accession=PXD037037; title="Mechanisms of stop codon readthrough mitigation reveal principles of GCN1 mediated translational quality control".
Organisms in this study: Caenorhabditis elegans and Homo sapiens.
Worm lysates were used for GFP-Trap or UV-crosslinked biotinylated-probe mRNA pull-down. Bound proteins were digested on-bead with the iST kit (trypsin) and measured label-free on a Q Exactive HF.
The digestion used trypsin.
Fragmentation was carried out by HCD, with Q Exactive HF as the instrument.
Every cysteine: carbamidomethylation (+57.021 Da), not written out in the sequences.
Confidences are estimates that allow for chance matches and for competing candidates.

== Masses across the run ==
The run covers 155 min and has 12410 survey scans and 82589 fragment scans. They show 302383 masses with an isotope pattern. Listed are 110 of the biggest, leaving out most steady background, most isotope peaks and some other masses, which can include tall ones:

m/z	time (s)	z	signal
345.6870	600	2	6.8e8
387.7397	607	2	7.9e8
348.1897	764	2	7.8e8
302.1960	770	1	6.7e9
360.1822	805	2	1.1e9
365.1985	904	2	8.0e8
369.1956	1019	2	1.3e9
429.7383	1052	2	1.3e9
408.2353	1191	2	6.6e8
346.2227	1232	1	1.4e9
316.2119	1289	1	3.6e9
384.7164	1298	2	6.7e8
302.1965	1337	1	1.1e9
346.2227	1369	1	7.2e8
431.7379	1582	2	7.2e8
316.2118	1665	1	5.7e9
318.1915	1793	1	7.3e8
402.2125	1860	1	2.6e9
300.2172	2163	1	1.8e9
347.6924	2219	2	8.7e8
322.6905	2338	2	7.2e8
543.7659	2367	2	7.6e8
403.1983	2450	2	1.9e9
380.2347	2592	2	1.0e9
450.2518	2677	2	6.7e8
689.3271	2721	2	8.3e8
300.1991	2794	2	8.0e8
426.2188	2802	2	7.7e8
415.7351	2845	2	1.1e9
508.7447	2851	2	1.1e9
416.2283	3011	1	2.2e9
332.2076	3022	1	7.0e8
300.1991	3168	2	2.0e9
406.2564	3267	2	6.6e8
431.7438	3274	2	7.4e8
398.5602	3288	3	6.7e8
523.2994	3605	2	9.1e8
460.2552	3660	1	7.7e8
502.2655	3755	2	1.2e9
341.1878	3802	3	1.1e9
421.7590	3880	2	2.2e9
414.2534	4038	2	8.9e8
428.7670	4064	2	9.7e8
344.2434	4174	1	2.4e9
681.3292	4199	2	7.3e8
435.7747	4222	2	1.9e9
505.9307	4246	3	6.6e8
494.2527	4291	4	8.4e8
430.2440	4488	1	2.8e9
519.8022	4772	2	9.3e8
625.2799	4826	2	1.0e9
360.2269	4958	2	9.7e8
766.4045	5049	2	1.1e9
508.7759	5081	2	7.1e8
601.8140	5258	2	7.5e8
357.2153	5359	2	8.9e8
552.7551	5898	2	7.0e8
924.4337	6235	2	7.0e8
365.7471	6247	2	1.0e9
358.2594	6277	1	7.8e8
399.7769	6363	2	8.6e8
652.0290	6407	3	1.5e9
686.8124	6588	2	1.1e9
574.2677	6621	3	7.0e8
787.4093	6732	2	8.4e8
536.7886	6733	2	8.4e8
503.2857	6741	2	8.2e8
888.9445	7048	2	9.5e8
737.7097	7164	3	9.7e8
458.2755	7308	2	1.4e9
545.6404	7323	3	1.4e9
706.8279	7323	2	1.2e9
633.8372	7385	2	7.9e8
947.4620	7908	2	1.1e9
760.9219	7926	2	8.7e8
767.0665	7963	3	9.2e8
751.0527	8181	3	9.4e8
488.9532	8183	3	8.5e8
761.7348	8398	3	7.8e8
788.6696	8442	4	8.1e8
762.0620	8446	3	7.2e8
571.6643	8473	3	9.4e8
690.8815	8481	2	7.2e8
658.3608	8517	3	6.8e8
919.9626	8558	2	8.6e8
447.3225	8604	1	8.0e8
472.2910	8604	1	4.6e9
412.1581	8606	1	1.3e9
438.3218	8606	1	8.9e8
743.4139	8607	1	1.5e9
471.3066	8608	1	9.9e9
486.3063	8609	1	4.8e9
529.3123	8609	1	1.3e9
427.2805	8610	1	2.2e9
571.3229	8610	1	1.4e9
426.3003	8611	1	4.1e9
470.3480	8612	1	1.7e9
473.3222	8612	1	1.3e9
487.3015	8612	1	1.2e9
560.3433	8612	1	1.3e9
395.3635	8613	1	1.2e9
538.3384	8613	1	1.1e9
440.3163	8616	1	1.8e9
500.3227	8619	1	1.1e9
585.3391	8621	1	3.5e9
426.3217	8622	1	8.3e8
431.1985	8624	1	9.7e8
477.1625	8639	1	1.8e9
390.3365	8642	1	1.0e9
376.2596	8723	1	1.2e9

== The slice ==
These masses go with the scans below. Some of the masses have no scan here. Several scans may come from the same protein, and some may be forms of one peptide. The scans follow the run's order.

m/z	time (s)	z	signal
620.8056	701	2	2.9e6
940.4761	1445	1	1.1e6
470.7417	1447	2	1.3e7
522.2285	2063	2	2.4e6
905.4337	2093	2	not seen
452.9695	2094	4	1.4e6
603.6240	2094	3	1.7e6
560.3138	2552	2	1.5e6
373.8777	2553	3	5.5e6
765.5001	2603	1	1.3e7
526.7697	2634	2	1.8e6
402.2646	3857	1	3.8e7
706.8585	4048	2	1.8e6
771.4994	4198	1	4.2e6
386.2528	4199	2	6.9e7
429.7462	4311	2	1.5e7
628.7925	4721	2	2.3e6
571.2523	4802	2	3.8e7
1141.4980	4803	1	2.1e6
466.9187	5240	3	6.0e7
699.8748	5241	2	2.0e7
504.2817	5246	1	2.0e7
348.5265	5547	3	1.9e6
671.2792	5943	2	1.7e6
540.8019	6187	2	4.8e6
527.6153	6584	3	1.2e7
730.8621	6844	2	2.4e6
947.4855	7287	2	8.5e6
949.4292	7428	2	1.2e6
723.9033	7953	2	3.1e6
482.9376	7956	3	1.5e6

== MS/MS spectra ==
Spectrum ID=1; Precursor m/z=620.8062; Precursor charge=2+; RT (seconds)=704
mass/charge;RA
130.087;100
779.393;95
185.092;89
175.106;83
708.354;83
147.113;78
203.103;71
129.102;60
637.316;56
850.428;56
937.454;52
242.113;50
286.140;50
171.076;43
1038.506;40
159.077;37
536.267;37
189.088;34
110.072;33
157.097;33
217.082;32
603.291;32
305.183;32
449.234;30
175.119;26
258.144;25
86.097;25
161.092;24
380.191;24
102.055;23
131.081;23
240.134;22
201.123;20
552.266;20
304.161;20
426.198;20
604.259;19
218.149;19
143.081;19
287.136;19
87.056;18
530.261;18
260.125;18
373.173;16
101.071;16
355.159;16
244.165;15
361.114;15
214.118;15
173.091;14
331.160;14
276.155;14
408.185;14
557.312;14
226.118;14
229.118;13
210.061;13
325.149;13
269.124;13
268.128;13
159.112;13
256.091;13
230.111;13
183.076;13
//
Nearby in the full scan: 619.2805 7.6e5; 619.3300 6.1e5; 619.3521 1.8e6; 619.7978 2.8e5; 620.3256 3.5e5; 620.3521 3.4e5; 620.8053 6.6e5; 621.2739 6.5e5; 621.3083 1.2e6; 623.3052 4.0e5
Best hit: TTTSAAATSGSSAK
Confidence: almost certain, 99%
Annotated peaks: y1 at 147.113; y2 at 218.149; y3 at 305.183; y5 at 449.234; y6 at 536.267; y7 at 637.316; y8 at 708.354; y9 at 779.393; y10 at 850.428; y11 at 937.454; y12 at 1038.506; b2 at 203.103; y1-18 at 129.102; y1-17 at 130.087; y2-17 at 201.123; b2-18 at 185.092; b3-18 at 286.140; b4-18 at 373.173; a2 at 175.106; a3 at 276.155; SA-28 internal at 131.081; AA internal at 143.081; SA internal at 159.077; TS-28 internal at 161.092; TS-18 internal at 171.076; AT internal at 173.091; TS internal at 189.088; AAA internal at 214.118; SAA internal at 230.111; TSA-18 internal at 242.113; TSA internal at 260.125; TSAA internal at 331.160

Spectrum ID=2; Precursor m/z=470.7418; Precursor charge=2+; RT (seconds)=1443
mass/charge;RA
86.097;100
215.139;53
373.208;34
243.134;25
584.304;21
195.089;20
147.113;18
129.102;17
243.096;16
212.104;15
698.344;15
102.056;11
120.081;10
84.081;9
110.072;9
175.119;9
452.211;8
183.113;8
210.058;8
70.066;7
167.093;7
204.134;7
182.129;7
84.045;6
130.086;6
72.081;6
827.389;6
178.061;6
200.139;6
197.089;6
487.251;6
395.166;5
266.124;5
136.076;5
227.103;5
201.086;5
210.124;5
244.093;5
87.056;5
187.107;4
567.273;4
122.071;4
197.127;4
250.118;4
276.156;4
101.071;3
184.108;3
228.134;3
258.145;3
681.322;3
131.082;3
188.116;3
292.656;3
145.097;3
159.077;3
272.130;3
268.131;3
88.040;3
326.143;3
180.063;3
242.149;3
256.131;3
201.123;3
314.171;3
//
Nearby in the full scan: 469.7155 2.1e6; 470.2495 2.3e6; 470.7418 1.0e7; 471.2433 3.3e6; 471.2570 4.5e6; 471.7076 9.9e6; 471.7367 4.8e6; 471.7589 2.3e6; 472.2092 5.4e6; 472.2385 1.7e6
Best hit: LENPNPEK
Confidence: almost certain, 99%
Annotated peaks: y1 at 147.113; y2 at 276.156; y3 at 373.208; y4 at 487.251; y5 at 584.304; y5^2 at 292.656; y6 at 698.344; y7 at 827.389; b2 at 243.134; y1-18 at 129.102; y1-17 at 130.086; y2-18 at 258.145; y5-17 at 567.273; y6-17 at 681.322; a2 at 215.139; NP-28 internal at 184.108; NP internal at 212.104; PE internal at 227.103; EN internal at 244.093; imm(P) at 70.066; imm(E-18) at 84.045; imm(K-17) at 84.081; imm(L/I) at 86.097; imm(N) at 87.056; imm(E) at 102.056

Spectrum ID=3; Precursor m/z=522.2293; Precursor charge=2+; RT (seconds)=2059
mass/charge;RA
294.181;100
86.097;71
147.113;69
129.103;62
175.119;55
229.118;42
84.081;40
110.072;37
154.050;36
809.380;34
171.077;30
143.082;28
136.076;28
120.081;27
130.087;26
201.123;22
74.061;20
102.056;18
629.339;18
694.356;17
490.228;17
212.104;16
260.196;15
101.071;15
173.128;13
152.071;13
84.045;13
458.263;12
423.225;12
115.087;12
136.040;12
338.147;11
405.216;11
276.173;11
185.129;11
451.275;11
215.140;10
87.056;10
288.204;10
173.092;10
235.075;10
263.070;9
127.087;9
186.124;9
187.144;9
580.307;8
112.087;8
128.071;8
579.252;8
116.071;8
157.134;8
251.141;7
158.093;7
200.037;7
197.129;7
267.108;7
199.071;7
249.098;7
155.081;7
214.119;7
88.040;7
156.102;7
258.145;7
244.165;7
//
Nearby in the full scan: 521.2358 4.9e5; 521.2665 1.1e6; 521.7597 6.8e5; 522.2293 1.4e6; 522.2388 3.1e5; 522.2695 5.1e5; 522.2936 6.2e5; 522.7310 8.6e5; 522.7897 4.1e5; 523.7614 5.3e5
Best hit: SM[Oxidation]DNEYLR
Confidence: almost certain, 99%
Annotated peaks: y1 at 175.119; y2 at 288.204; y4 at 580.307; y5 at 694.356; y6 at 809.380; b2 at 235.075; y1-17 at 158.093; b2-64 at 171.077; parent-64^2 at 490.228; imm(E-18) at 84.045; imm(L/I) at 86.097; imm(N) at 87.056; imm(D) at 88.040; imm(E) at 102.056; imm(R-17) at 112.087; imm(Y) at 136.076

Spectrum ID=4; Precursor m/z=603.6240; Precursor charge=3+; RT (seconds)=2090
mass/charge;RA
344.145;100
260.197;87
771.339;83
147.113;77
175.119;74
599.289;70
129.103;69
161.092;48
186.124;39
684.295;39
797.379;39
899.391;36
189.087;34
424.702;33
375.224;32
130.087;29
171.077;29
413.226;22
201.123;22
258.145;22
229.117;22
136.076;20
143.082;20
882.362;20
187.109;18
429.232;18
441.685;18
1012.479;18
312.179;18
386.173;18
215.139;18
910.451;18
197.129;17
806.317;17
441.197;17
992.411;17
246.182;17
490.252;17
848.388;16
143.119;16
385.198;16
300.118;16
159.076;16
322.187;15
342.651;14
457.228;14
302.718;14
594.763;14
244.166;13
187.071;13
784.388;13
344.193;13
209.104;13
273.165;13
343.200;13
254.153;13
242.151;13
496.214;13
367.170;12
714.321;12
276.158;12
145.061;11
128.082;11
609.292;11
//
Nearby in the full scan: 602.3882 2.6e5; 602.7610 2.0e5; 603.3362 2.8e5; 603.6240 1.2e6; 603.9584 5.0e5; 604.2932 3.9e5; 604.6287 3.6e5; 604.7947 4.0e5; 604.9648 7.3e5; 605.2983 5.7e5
Best hit: TSESAHALIQGDGETHR
Confidence: almost certain, 99%
Annotated peaks: y1 at 175.119; y2 at 312.179; y3 at 413.226; y5 at 599.289; y6 at 714.321; y7 at 771.339; y7^2 at 386.173; y8 at 899.391; y9 at 1012.479; b2 at 189.087; b7 at 684.295; b7^2 at 342.651; b8 at 797.379; y8-17 at 882.362; y8-18^2 at 441.197; y8-17^2 at 441.685; b2-18 at 171.077; b3-18 at 300.118; a2 at 161.092; HAL internal at 322.187; SAHA internal at 367.170

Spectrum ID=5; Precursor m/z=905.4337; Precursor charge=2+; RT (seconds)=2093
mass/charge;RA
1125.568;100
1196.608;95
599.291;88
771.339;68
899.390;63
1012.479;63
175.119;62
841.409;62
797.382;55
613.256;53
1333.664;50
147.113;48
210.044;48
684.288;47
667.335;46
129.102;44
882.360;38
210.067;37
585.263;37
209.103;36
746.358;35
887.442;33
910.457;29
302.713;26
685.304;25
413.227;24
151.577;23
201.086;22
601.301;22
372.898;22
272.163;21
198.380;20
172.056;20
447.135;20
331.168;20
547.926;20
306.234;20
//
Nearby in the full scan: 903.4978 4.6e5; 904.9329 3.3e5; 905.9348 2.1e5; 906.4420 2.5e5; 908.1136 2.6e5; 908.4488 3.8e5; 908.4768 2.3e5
Best hit: TSESAHALIQGDGETHR selected as M+1
Confidence: almost certain, 99%
Annotated peaks: y1 at 175.119; y3 at 413.227; y5 at 599.291; y7 at 771.339; y8 at 899.390; y9 at 1012.479; y10 at 1125.568; y11 at 1196.608; y12 at 1333.664; y12^2 at 667.335; y14^2 at 746.358; b6 at 613.256; b7 at 684.288; b8 at 797.382; b9 at 910.457; y8-17 at 882.360; a6 at 585.263; AH internal at 209.103

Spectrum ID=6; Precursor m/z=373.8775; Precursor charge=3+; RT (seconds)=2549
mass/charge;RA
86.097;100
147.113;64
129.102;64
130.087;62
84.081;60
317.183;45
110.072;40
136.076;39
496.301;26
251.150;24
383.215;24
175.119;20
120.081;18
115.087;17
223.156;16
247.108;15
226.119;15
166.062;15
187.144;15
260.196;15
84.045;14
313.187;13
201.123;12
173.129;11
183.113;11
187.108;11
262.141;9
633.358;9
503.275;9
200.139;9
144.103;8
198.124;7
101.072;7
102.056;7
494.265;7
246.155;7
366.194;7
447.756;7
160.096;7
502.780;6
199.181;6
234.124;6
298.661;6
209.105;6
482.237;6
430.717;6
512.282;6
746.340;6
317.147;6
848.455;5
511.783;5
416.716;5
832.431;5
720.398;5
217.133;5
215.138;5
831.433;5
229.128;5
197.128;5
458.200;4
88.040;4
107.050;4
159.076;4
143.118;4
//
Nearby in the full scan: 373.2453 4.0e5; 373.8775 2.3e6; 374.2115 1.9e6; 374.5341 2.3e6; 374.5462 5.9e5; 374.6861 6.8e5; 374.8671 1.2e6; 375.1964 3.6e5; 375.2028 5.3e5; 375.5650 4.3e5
Best hit: PQVDRYTLK
Confidence: almost certain, 98%
Annotated peaks: y1 at 147.113; y2 at 260.196; y7^2 at 447.756; y8^2 at 511.783; b2 at 226.119; b5^2 at 298.661; b7^2 at 430.717; y1-18 at 129.102; y1-17 at 130.087; y8-18^2 at 502.780; y8-17^2 at 503.275; a2 at 198.124; imm(Q-17) at 84.045; imm(K-17) at 84.081; imm(L/I) at 86.097; imm(D) at 88.040; imm(Q) at 101.072; imm(Y) at 136.076; y8^2+i at 512.282

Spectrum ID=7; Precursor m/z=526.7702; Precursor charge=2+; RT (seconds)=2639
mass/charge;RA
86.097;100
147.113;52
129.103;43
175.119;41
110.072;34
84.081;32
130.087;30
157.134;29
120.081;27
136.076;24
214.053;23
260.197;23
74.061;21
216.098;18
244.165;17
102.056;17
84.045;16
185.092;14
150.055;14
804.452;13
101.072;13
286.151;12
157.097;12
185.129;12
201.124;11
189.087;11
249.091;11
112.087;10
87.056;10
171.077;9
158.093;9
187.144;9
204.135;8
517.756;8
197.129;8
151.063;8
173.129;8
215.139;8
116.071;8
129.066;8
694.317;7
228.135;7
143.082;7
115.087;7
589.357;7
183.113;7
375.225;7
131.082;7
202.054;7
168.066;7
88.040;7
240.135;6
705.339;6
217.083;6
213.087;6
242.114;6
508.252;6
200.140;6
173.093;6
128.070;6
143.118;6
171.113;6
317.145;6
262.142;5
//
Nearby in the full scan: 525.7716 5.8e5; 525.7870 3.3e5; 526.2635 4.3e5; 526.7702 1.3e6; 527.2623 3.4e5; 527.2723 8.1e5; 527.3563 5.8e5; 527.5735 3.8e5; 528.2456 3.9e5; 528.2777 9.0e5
Best hit: TM[Oxidation]SQTLDIK
Confidence: almost certain, 99%
Annotated peaks: y1 at 147.113; y2 at 260.197; y3 at 375.225; y5 at 589.357; y7 at 804.452; b2 at 249.091; y1-18 at 129.103; y1-17 at 130.087; b2-64 at 185.092; a1 at 74.061; SQT internal at 317.145; imm(Q-17) at 84.045; imm(K-17) at 84.081; imm(L/I) at 86.097; imm(D) at 88.040; imm(Q) at 101.072

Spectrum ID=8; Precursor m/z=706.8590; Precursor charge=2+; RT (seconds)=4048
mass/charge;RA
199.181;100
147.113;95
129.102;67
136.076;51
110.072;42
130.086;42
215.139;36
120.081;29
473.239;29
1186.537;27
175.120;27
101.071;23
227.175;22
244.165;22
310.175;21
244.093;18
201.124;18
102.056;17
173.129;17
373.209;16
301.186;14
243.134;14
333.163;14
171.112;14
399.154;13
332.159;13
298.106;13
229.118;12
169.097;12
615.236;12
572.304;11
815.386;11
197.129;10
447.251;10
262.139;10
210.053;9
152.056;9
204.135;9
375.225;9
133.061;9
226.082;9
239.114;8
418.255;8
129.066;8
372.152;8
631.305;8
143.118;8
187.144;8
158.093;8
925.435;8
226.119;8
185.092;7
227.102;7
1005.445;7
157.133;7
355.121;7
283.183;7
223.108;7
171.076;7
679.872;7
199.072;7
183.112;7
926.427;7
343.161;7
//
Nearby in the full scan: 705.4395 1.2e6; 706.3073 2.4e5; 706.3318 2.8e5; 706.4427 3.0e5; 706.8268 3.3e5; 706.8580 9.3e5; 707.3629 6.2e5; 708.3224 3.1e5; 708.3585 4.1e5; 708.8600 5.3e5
Best hit: LIDQQNEVYYK
Confidence: almost certain, 99%
Annotated peaks: y1 at 147.113; y2 at 310.175; y3 at 473.239; y4 at 572.304; y6 at 815.386; y9 at 1186.537; b2 at 227.175; y1-18 at 129.102; y1-17 at 130.086; y7-18 at 925.435; y7-17 at 926.427; a2 at 199.181; NEV internal at 343.161; DQQ internal at 372.152; imm(Q) at 101.071; imm(E) at 102.056; imm(Y) at 136.076

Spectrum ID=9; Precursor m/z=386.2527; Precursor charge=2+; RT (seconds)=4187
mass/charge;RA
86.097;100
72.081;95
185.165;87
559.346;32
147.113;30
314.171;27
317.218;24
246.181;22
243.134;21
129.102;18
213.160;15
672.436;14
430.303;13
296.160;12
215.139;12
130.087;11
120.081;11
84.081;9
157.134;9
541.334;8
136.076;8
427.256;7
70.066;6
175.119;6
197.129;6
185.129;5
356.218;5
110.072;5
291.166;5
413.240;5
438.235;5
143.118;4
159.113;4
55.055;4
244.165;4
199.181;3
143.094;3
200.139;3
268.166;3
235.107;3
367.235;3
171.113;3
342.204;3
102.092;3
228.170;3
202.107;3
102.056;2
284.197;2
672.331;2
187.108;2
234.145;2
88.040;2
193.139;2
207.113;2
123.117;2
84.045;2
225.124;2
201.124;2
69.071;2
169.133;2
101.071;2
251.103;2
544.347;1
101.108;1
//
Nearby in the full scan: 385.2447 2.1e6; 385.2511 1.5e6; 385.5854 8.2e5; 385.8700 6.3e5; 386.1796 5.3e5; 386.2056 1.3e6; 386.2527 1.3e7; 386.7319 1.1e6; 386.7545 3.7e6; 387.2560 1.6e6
Best hit: VLEIAVK
Confidence: highly likely, 95%
Annotated peaks: y1 at 147.113; y2 at 246.181; y3 at 317.218; y4 at 430.303; y5 at 559.346; y6 at 672.436; b2 at 213.160; b3 at 342.204; y1-18 at 129.102; y1-17 at 130.087; y2-18 at 228.170; y5-18 at 541.334; a2 at 185.165; AV-28 internal at 143.118; IA-28 internal at 157.134; AV internal at 171.113; IA internal at 185.129; LE-28 internal at 215.139; LE-18 internal at 225.124; LE internal at 243.134; IAV internal at 284.197; EIA-18 internal at 296.160; EIA internal at 314.171; LEI internal at 356.218; EIAV internal at 413.240; LEIA internal at 427.256; imm(V) at 72.081; imm(E-18) at 84.045; imm(K-17) at 84.081; imm(L/I) at 86.097; imm(K) at 101.108; imm(E) at 102.056

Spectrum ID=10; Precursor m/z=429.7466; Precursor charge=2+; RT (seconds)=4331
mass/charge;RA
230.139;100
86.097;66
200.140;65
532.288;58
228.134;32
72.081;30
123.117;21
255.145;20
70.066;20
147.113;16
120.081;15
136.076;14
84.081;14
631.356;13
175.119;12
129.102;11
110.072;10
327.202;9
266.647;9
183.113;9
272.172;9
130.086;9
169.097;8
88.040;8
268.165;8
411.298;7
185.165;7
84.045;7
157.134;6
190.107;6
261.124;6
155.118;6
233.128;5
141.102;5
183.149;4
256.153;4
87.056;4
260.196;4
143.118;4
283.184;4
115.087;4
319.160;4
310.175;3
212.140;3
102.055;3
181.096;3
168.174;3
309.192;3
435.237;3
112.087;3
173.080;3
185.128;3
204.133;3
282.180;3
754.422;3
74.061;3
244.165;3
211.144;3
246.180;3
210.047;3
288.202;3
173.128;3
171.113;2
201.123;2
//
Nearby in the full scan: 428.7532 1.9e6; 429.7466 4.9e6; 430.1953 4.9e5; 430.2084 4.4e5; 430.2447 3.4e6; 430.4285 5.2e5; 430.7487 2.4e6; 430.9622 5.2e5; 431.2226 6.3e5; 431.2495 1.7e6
Best hit: not identified

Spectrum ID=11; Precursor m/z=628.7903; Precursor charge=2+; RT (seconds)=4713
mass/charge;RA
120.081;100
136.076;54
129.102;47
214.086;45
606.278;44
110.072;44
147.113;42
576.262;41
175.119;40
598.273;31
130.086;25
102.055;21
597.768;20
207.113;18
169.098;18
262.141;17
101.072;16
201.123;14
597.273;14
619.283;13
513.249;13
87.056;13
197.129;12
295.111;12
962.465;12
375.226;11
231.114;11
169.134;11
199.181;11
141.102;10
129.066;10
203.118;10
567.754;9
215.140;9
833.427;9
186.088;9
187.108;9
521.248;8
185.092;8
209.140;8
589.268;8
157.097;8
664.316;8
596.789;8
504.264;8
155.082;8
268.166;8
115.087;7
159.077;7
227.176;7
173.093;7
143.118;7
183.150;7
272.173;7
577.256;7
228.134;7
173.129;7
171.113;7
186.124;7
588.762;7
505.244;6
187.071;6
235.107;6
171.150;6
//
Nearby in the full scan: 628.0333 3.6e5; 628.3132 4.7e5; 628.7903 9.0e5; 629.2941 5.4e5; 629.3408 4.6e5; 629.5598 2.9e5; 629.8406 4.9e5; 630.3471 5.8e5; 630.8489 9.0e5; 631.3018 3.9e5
Best hit: FM[Oxidation]ESEIELDK
Confidence: almost certain, 99%
Annotated peaks: y1 at 147.113; y2 at 262.141; y3 at 375.226; y4 at 504.264; y7 at 833.427; y8 at 962.465; b2 at 295.111; y1-18 at 129.102; y1-17 at 130.086; b2-64 at 231.114; parent-64^2 at 596.789; imm(E) at 102.055; imm(F) at 120.081

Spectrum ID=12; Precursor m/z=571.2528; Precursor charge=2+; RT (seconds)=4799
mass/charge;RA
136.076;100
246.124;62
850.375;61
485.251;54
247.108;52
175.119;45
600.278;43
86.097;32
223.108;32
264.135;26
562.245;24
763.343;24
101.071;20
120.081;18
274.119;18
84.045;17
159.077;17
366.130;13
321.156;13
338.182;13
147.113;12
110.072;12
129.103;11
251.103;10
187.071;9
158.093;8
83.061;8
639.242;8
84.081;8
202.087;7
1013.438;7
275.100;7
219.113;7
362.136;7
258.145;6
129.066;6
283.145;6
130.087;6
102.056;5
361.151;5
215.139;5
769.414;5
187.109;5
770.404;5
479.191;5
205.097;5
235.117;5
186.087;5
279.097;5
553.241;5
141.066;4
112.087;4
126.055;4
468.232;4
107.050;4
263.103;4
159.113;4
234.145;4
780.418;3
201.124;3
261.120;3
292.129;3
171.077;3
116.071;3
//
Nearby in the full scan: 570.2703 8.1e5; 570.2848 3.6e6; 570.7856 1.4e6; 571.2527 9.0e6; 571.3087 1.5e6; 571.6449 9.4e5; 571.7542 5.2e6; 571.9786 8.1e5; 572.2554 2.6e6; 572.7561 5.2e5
Best hit: QYSYDFYR
Confidence: almost certain, 99%
Annotated peaks: y1 at 175.119; y2 at 338.182; y3 at 485.251; y4 at 600.278; y5 at 763.343; y6 at 850.375; y7 at 1013.438; b2 at 292.129; y1-17 at 158.093; y2-17 at 321.156; b2-18 at 274.119; b2-17 at 275.100; b3-18 at 361.151; b3-17 at 362.136; b5-18 at 639.242; a1 at 101.071; a2 at 264.135; parent-18^2 at 562.245; YS-28 internal at 223.108; YS internal at 251.103; DF internal at 263.103; YD internal at 279.097; SYD internal at 366.130; imm(Q-17) at 84.045; imm(R-17) at 112.087; imm(F) at 120.081; imm(Y) at 136.076

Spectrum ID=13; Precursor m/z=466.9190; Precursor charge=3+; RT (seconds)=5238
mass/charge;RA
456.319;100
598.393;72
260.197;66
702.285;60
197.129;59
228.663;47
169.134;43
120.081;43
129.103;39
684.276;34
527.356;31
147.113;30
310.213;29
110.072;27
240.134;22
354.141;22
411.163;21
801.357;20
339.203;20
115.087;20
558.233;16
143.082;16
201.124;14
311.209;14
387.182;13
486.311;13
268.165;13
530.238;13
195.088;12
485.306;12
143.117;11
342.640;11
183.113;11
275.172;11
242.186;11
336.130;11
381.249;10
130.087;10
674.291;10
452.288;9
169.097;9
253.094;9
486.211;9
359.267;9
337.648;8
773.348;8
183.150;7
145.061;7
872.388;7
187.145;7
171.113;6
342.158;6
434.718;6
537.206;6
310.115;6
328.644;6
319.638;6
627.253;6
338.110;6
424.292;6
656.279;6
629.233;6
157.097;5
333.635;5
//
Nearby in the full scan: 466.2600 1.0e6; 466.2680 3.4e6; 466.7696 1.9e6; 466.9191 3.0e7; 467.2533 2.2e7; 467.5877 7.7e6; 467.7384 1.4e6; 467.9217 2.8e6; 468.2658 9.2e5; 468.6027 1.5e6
Best hit: TDHGFSGVAAPVLK
Confidence: almost certain, 99%
Annotated peaks: y1 at 147.113; y2 at 260.197; y3 at 359.267; y4 at 456.319; y4^2 at 228.663; y5 at 527.356; y6 at 598.393; b3 at 354.141; b4 at 411.163; b5 at 558.233; b7 at 702.285; b8 at 801.357; b9 at 872.388; y1-18 at 129.103; y1-17 at 130.087; y2-18 at 242.186; b3-18 at 336.130; b6-18 at 627.253; b7-18 at 684.276; b7-18^2 at 342.640; a5 at 530.238; a7 at 674.291; AA-28 internal at 115.087; AA internal at 143.082; VA-28 internal at 143.117; SG internal at 145.061; GV internal at 157.097; AP internal at 169.097; PV-28 internal at 169.134; VA internal at 171.113; HG internal at 195.088; PV internal at 197.129; AAP internal at 240.134; DH internal at 253.094; APV internal at 268.165; DHG internal at 310.115; PVL internal at 310.213; VAAP internal at 339.203; HGF internal at 342.158; APVL internal at 381.249; imm(H) at 110.072; imm(F) at 120.081

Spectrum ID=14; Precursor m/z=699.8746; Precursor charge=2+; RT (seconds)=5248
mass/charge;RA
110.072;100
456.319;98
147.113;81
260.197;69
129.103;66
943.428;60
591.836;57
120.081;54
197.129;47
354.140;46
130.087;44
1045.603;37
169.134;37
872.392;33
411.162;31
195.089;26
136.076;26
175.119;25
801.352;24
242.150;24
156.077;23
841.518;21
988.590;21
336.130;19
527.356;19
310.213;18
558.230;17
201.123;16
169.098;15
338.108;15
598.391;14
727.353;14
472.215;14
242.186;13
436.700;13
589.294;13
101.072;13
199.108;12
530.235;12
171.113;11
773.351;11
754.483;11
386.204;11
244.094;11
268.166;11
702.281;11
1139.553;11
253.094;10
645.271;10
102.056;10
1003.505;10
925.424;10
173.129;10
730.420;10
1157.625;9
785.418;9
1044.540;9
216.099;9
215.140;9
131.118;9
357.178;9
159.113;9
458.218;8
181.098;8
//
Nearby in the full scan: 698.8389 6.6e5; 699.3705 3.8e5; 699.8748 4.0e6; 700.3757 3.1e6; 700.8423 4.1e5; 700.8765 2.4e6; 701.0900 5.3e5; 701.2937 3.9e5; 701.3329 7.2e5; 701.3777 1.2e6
The same neutral mass as scan 13, at another charge and at about the same time. Shared peaks include scan 13's b7, b8, b9, y1, y2, y4, y5 and y6.
Best hit: TDHGFSGVAAPVLK
Confidence: almost certain, 99%
Annotated peaks: y1 at 147.113; y2 at 260.197; y4 at 456.319; y5 at 527.356; y6 at 598.391; y8 at 754.483; y9 at 841.518; y10 at 988.590; y11 at 1045.603; y12^2 at 591.836; b3 at 354.140; b4 at 411.162; b5 at 558.230; b6 at 645.271; b7 at 702.281; b8 at 801.352; b9 at 872.392; b9^2 at 436.700; b10 at 943.428; b10^2 at 472.215; b12 at 1139.553; y1-18 at 129.103; y1-17 at 130.087; y2-18 at 242.186; b3-18 at 336.130; b10-18 at 925.424; a5 at 530.235; AP internal at 169.098; PV-28 internal at 169.134; VA internal at 171.113; HG internal at 195.089; PV internal at 197.129; VAA internal at 242.150; DH internal at 253.094; APV internal at 268.166; PVL internal at 310.213; imm(H) at 110.072; imm(F) at 120.081

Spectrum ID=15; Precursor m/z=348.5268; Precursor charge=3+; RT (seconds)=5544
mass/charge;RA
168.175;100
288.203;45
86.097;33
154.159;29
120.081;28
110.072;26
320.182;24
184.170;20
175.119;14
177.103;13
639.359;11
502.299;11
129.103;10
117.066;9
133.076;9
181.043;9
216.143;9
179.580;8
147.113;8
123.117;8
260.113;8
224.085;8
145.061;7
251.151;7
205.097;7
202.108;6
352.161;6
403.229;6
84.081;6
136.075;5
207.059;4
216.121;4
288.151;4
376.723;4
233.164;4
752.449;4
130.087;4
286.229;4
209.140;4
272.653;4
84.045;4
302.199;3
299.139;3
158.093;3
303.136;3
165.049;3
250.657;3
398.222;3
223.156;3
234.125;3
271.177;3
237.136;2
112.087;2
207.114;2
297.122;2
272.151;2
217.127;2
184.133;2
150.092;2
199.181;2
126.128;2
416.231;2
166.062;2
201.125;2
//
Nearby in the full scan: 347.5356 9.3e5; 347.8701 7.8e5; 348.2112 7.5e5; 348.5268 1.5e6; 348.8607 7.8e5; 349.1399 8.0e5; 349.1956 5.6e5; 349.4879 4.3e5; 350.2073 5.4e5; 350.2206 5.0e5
Best hit: SGFLHVDLR
Confidence: almost certain, 99%
Annotated peaks: y1 at 175.119; y2 at 288.203; y3 at 403.229; y4 at 502.299; y5 at 639.359; y5^2 at 320.182; y6^2 at 376.723; b2 at 145.061; y1-17 at 158.093; y2-17 at 271.177; a2 at 117.066; HVD internal at 352.161; FLH internal at 398.222; imm(L/I) at 86.097; imm(H) at 110.072; imm(R-17) at 112.087; imm(F) at 120.081

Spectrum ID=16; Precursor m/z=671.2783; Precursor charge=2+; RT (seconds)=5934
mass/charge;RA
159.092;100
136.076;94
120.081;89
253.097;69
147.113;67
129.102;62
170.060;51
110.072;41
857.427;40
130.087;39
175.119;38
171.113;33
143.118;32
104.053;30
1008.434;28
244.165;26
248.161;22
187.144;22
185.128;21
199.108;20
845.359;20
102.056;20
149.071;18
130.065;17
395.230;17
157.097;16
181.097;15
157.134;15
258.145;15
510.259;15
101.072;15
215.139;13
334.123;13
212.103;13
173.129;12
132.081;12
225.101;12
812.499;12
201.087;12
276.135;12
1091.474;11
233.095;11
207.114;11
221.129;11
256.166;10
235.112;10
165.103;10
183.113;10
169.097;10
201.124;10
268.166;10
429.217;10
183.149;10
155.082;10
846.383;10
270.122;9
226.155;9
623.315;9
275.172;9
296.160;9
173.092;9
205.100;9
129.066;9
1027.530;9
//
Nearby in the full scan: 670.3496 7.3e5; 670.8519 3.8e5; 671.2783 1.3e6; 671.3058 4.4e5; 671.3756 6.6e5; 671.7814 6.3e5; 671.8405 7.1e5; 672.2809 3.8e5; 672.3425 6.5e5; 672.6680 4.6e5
Best hit: WM[Oxidation]YGYDDFTK
Confidence: almost certain, 99%
Annotated peaks: y1 at 147.113; y2 at 248.161; y3 at 395.230; y4 at 510.259; y8 at 1008.434; b2 at 334.123; y1-18 at 129.102; y1-17 at 130.087; y9-64 at 1091.474; b2-64 at 270.122; imm(M) at 104.053; imm(F) at 120.081; imm(Y) at 136.076; imm(W) at 159.092

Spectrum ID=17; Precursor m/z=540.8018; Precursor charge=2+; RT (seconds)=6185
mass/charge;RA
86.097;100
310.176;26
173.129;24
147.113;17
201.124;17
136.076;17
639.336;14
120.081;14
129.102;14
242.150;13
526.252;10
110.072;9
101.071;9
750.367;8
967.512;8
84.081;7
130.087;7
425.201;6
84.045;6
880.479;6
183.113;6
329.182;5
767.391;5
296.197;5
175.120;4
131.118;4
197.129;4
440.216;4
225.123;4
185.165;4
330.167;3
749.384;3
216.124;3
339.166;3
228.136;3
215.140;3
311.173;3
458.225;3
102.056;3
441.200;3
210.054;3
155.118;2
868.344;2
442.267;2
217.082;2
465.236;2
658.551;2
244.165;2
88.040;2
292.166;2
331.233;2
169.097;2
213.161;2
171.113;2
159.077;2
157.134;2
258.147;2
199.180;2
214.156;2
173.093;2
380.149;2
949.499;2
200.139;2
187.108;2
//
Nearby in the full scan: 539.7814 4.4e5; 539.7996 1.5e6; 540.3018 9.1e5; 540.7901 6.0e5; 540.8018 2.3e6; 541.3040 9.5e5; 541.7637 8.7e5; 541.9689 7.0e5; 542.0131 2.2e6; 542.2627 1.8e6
Best hit: LSLQLTDYK
Confidence: almost certain, 99%
Annotated peaks: y1 at 147.113; y2 at 310.176; y3 at 425.201; y4 at 526.252; y5 at 639.336; y6 at 767.391; y7 at 880.479; y8 at 967.512; b2 at 201.124; b4 at 442.267; y1-18 at 129.102; y1-17 at 130.087; y2-18 at 292.166; y6-18 at 749.384; y6-17 at 750.367; y8-18 at 949.499; b2-18 at 183.113; b3-18 at 296.197; a2 at 173.129; LT-18 internal at 197.129; LQ-28 internal at 214.156; LT internal at 215.140; TD internal at 217.082; LQ internal at 242.150; SLQ-18 internal at 311.173; SLQ internal at 329.182; LTD internal at 330.167; TDY internal at 380.149; QLTD internal at 458.225; imm(Q-17) at 84.045; imm(K-17) at 84.081; imm(L/I) at 86.097; imm(D) at 88.040; imm(Q) at 101.071; imm(Y) at 136.076

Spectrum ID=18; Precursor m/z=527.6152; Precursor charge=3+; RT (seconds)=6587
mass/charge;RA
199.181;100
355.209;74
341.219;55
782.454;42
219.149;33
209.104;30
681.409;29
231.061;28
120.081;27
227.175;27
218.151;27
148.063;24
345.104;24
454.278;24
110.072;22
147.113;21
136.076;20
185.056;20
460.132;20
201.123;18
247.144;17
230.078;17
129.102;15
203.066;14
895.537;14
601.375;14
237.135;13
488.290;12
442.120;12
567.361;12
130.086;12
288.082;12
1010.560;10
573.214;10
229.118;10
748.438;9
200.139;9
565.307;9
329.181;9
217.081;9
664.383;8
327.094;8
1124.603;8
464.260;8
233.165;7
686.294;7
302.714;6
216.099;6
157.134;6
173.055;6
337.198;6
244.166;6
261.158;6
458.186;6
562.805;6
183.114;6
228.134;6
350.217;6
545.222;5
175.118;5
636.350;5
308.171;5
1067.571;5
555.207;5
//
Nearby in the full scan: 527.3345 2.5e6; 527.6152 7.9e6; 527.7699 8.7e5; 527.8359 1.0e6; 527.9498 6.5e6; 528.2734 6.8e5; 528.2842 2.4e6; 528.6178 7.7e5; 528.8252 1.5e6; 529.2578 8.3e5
Best hit: ILDDGGDLTNLVHAK
Confidence: almost certain, 99%
Annotated peaks: y1 at 147.113; y2 at 218.151; y3 at 355.209; y4 at 454.278; y5 at 567.361; y6 at 681.409; y7 at 782.454; y8 at 895.537; y9 at 1010.560; y10 at 1067.571; y11 at 1124.603; y11^2 at 562.805; b2 at 227.175; b7 at 686.294; y1-18 at 129.102; y1-17 at 130.086; y2-18 at 200.139; y2-17 at 201.123; y3-18 at 337.198; y6-17 at 664.383; a2 at 199.181; DG internal at 173.055; DD-28 internal at 203.066; HA internal at 209.104; TN internal at 216.099; NL internal at 228.134; LD internal at 229.118; DGG internal at 230.078; DD internal at 231.061; VH internal at 237.135; DDG internal at 288.082; VHA internal at 308.171; LTN internal at 329.181; DDGG internal at 345.104; LVH internal at 350.217; NLVH internal at 464.260; imm(H) at 110.072

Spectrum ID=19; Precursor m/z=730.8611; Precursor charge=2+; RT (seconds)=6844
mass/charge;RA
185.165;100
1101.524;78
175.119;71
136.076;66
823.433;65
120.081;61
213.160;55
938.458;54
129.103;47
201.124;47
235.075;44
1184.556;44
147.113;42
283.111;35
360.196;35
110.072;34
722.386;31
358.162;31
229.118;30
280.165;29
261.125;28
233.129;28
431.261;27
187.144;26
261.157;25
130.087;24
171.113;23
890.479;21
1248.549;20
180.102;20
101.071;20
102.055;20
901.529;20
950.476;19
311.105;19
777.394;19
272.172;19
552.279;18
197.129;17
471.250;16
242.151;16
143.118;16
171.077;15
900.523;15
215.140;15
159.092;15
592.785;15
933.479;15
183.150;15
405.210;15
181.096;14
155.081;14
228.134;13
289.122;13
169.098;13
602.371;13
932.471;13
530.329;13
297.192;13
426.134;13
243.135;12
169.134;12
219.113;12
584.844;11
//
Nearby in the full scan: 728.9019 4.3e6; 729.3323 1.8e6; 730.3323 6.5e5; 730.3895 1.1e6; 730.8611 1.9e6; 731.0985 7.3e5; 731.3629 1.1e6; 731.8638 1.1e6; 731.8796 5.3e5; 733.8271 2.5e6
Best hit: VIM[Oxidation]YDTGLFTER
Confidence: almost certain, 99%
Annotated peaks: y1 at 175.119; y3 at 405.210; y4 at 552.279; y6 at 722.386; y7 at 823.433; y8 at 938.458; y9 at 1101.524; y10 at 1248.549; b2 at 213.160; b3 at 360.196; y10-64 at 1184.556; a2 at 185.165; M[Oxidation]YD internal at 426.134; imm(E) at 102.055; imm(F) at 120.081; imm(Y) at 136.076

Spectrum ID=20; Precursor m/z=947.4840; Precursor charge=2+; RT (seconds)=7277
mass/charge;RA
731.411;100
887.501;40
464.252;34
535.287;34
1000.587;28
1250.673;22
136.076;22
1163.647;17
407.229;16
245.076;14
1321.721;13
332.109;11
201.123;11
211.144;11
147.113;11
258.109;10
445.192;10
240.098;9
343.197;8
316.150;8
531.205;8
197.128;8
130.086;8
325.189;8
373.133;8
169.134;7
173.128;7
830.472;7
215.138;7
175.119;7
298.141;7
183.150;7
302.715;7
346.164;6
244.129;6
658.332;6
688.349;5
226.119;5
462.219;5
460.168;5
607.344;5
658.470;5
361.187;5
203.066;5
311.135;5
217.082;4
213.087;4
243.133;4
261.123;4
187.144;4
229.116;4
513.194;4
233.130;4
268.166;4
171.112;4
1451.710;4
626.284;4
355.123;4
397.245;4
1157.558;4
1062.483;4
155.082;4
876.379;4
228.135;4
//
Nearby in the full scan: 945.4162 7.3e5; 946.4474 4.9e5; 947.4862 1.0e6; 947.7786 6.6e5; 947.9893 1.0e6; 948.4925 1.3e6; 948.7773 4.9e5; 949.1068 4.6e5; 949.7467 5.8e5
Best hit: LSDEQASYLGVPVAGPYK
Confidence: almost certain, 99%
Annotated peaks: y1 at 147.113; y3 at 407.229; y4 at 464.252; y5 at 535.287; y7 at 731.411; y8 at 830.472; y9 at 887.501; y10 at 1000.587; y11 at 1163.647; y12 at 1250.673; y13 at 1321.721; b2 at 201.123; b3 at 316.150; b4 at 445.192; y1-17 at 130.086; b3-18 at 298.141; b6-18 at 626.284; b8-18 at 876.379; a2 at 173.128; GP internal at 155.082; VP-28 internal at 169.134; LG internal at 171.112; VP internal at 197.128; SD internal at 203.066; DE-28 internal at 217.082; AGP internal at 226.119; VAG internal at 228.135; PY-28 internal at 233.130; EQ-18 internal at 240.098; DE internal at 245.076; EQ internal at 258.109; PY internal at 261.123; PVA internal at 268.166; PVAG internal at 325.189; SDE internal at 332.109; DEQ-18 internal at 355.123; DEQ internal at 373.133; SDEQ internal at 460.168; imm(Y) at 136.076

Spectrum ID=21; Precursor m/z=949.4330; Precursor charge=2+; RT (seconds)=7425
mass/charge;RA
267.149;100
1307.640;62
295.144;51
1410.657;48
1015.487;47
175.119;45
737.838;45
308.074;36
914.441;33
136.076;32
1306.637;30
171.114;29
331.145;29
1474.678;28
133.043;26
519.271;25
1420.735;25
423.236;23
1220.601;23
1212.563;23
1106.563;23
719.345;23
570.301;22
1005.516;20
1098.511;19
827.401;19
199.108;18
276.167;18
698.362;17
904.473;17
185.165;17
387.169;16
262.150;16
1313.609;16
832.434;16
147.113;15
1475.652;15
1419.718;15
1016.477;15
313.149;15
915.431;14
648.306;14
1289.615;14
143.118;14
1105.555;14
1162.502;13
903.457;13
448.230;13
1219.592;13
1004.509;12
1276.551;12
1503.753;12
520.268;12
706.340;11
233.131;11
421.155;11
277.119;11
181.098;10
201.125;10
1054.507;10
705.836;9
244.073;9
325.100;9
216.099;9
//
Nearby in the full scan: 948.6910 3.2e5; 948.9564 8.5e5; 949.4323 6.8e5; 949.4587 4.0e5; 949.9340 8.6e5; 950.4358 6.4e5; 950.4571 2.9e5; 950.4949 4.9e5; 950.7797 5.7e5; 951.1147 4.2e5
Best hit: FFEPTNM[Oxidation]TSEQFFTR
Confidence: highly likely, 90%
Annotated peaks: y1 at 175.119; y2 at 276.167; y3 at 423.236; y4 at 570.301; y5 at 698.362; y6 at 827.401; y7 at 914.441; y8 at 1015.487; y9 at 1162.502; y10 at 1276.551; y12 at 1474.678; y12^2 at 737.838; b2 at 295.144; y10-64 at 1212.563; y11-64 at 1313.609; y12-64 at 1410.657; y12-64^2 at 705.836; a2 at 267.149; PTN internal at 313.149; y12-64^2+i at 706.340
Probable co-eluting peptide: AVCM[Oxidation]LSNTTAIAEAWSR (2+), giving b2 at 171.114; y2 at 262.150; b3 at 331.145; y3 at 448.230; y4 at 519.271; y5 at 648.306; y6 at 719.345; y7 at 832.434; y12 at 1306.637; y13 at 1419.718

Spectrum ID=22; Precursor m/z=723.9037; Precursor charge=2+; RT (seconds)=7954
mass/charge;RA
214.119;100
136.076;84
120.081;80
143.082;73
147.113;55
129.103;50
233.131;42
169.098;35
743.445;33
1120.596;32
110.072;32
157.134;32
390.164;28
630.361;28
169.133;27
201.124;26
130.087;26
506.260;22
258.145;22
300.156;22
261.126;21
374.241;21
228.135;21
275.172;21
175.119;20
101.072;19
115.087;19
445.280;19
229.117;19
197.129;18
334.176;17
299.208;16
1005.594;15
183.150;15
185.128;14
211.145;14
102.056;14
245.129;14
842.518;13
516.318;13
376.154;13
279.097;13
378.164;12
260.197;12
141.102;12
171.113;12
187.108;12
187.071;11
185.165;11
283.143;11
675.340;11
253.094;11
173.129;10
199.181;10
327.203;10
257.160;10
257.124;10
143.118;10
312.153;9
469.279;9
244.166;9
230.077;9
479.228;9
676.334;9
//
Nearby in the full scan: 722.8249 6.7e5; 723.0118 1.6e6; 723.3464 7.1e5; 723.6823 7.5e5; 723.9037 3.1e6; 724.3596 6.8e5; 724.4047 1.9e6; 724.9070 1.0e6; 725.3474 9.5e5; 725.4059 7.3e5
Best hit: AAAIDYVLNAAVQK
Confidence: almost certain, 99%
Annotated peaks: y1 at 147.113; y2 at 275.172; y3 at 374.241; y4 at 445.280; y5 at 516.318; y6 at 630.361; y7 at 743.445; y8 at 842.518; y10 at 1120.596; b2 at 143.082; b3 at 214.119; b4 at 327.203; y1-18 at 129.103; y1-17 at 130.087; y2-18 at 257.160; y2-17 at 258.145; a2 at 115.087; a4 at 299.208; NAA internal at 257.124; AID internal at 300.156; imm(Q) at 101.072; imm(Y) at 136.076

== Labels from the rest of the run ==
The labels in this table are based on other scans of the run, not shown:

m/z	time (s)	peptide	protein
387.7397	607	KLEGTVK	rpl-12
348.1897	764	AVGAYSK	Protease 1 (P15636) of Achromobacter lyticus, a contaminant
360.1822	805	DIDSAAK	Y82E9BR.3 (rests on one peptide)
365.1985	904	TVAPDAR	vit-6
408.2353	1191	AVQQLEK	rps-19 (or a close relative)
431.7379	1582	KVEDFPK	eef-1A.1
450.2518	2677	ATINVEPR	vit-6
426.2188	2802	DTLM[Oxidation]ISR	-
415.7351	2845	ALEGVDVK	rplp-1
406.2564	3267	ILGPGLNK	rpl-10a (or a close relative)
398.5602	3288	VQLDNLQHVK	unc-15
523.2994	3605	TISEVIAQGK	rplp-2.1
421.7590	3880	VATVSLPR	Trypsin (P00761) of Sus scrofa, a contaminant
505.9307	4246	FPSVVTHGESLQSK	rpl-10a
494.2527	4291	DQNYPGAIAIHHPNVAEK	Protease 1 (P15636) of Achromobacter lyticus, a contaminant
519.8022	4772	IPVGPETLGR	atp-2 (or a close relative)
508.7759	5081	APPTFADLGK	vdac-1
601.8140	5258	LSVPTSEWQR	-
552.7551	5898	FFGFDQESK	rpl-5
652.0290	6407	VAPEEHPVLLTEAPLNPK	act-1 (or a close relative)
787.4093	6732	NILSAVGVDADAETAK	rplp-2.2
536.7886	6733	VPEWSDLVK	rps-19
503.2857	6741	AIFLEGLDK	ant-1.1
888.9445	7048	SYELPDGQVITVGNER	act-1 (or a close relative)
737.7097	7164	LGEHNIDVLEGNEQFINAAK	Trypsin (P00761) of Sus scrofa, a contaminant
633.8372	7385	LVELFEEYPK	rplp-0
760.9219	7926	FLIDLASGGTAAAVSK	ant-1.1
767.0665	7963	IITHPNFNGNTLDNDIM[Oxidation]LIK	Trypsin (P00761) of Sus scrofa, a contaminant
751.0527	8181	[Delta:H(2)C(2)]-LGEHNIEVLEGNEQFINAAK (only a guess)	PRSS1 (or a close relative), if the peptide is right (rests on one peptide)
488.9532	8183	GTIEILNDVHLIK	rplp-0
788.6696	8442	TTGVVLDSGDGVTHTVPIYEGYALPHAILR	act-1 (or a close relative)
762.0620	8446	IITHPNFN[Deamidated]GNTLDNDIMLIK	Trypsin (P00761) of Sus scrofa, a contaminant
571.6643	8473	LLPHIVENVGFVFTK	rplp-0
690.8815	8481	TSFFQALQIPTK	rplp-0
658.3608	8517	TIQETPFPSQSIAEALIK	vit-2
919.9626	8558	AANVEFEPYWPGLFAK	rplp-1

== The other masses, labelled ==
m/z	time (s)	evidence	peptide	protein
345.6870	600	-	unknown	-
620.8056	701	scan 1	TTTSAAATSGSSAK	pqn-87
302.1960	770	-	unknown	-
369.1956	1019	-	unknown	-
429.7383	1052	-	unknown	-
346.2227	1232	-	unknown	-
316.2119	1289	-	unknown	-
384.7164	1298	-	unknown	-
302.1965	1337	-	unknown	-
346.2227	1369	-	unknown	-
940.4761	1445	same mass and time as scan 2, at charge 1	LENPNPEK	Multicopper oxidase (Q19687)
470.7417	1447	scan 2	LENPNPEK	Multicopper oxidase (Q19687)
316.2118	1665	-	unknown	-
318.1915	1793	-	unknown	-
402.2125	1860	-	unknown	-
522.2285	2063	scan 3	SM[Oxidation]DNEYLR	Gamma-soluble NSF attachment protein (Q9NEQ8)
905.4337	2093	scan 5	TSESAHALIQGDGETHR selected as M+1	pqn-87
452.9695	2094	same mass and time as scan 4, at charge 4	TSESAHALIQGDGETHR	pqn-87
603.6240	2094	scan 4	TSESAHALIQGDGETHR	pqn-87
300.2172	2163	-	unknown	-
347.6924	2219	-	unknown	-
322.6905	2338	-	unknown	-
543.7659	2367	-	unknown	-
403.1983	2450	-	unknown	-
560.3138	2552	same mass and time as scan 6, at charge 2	PQVDRYTLK	ahcy-1
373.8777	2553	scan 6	PQVDRYTLK	ahcy-1
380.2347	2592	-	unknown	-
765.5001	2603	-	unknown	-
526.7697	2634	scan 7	TM[Oxidation]SQTLDIK	pqn-87
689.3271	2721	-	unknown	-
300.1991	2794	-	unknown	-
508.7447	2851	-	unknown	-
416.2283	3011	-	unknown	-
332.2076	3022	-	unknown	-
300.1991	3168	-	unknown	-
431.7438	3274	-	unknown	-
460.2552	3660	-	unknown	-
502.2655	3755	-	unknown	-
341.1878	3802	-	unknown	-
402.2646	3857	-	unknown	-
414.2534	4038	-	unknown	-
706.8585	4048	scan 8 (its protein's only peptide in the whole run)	LIDQQNEVYYK	ubc-23 (rests on one peptide)
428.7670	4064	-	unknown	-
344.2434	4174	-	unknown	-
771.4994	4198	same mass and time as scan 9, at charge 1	VLEIAVK	pqn-87
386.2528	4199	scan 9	VLEIAVK	pqn-87
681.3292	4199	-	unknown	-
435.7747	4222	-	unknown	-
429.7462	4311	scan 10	unknown	-
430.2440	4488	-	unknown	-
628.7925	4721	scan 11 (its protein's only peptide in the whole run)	FM[Oxidation]ESEIELDK	ctnb-1 (rests on one peptide)
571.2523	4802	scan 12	QYSYDFYR	ndub-8
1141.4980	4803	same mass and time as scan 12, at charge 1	QYSYDFYR	ndub-8
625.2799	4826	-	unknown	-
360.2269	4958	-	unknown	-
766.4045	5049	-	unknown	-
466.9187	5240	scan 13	TDHGFSGVAAPVLK	Cuticle protein (Q19063)
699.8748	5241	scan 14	TDHGFSGVAAPVLK	Cuticle protein (Q19063)
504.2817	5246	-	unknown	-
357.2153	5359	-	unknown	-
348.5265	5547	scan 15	SGFLHVDLR	MOSC domain-containing protein (U4PC34)
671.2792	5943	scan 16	WM[Oxidation]YGYDDFTK	Multicopper oxidase (Q19687)
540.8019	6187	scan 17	LSLQLTDYK	Gamma-soluble NSF attachment protein (Q9NEQ8)
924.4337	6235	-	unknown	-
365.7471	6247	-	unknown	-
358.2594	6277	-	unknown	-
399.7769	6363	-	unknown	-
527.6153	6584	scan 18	ILDDGGDLTNLVHAK	ahcy-1
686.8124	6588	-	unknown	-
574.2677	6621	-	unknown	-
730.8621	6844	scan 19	VIM[Oxidation]YDTGLFTER	MOSC domain-containing protein (U4PC34)
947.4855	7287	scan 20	LSDEQASYLGVPVAGPYK	ahcy-1
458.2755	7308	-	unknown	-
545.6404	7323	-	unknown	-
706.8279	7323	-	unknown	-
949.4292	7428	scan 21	FFEPTNM[Oxidation]TSEQFFTR	apa-2
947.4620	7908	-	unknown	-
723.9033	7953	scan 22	AAAIDYVLNAAVQK	E02H1.5
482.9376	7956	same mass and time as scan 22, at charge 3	AAAIDYVLNAAVQK	E02H1.5
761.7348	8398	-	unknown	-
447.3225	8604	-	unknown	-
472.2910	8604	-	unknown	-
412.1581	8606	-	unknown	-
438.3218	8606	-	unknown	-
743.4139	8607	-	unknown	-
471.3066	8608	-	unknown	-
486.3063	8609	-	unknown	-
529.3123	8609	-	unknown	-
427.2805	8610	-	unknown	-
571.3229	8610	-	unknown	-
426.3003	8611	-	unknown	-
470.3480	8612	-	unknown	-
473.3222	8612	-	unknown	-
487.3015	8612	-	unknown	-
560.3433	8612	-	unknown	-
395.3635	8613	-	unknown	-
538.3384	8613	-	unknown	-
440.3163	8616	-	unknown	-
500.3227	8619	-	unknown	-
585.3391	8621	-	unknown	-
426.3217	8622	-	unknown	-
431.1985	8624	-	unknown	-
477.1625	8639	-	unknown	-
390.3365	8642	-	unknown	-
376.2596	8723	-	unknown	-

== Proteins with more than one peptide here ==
- Scans 1, 4, 5, 7 and 9: 4 peptides of MATH domain-containing protein (pqn-87, G2HK03). These scans cover residues 299-305, 791-804, 841-857 and 1167-1175 of its 1485 residues.
- Scans 2 and 16: 2 peptides of Multicopper oxidase (CELE_F21D5.3, Q19687). These scans cover residues 262-271 and 466-473 of its 743 residues.
- Scans 3 and 17: 2 peptides of Gamma-soluble NSF attachment protein (CELE_Y59A8B.8, Q9NEQ8). These scans cover residues 166-174 and 265-272 of its 299 residues.
- Scans 6, 18 and 20: 3 peptides of Adenosylhomocysteinase (ahcy-1, P27604). These scans cover residues 130-144, 325-333 and 414-431 of its 437 residues.
- Scans 15 and 19: 2 peptides of MOSC domain-containing protein (CELE_F56A11.5, U4PC34). These scans cover residues 139-147 and 172-183 of its 342 residues.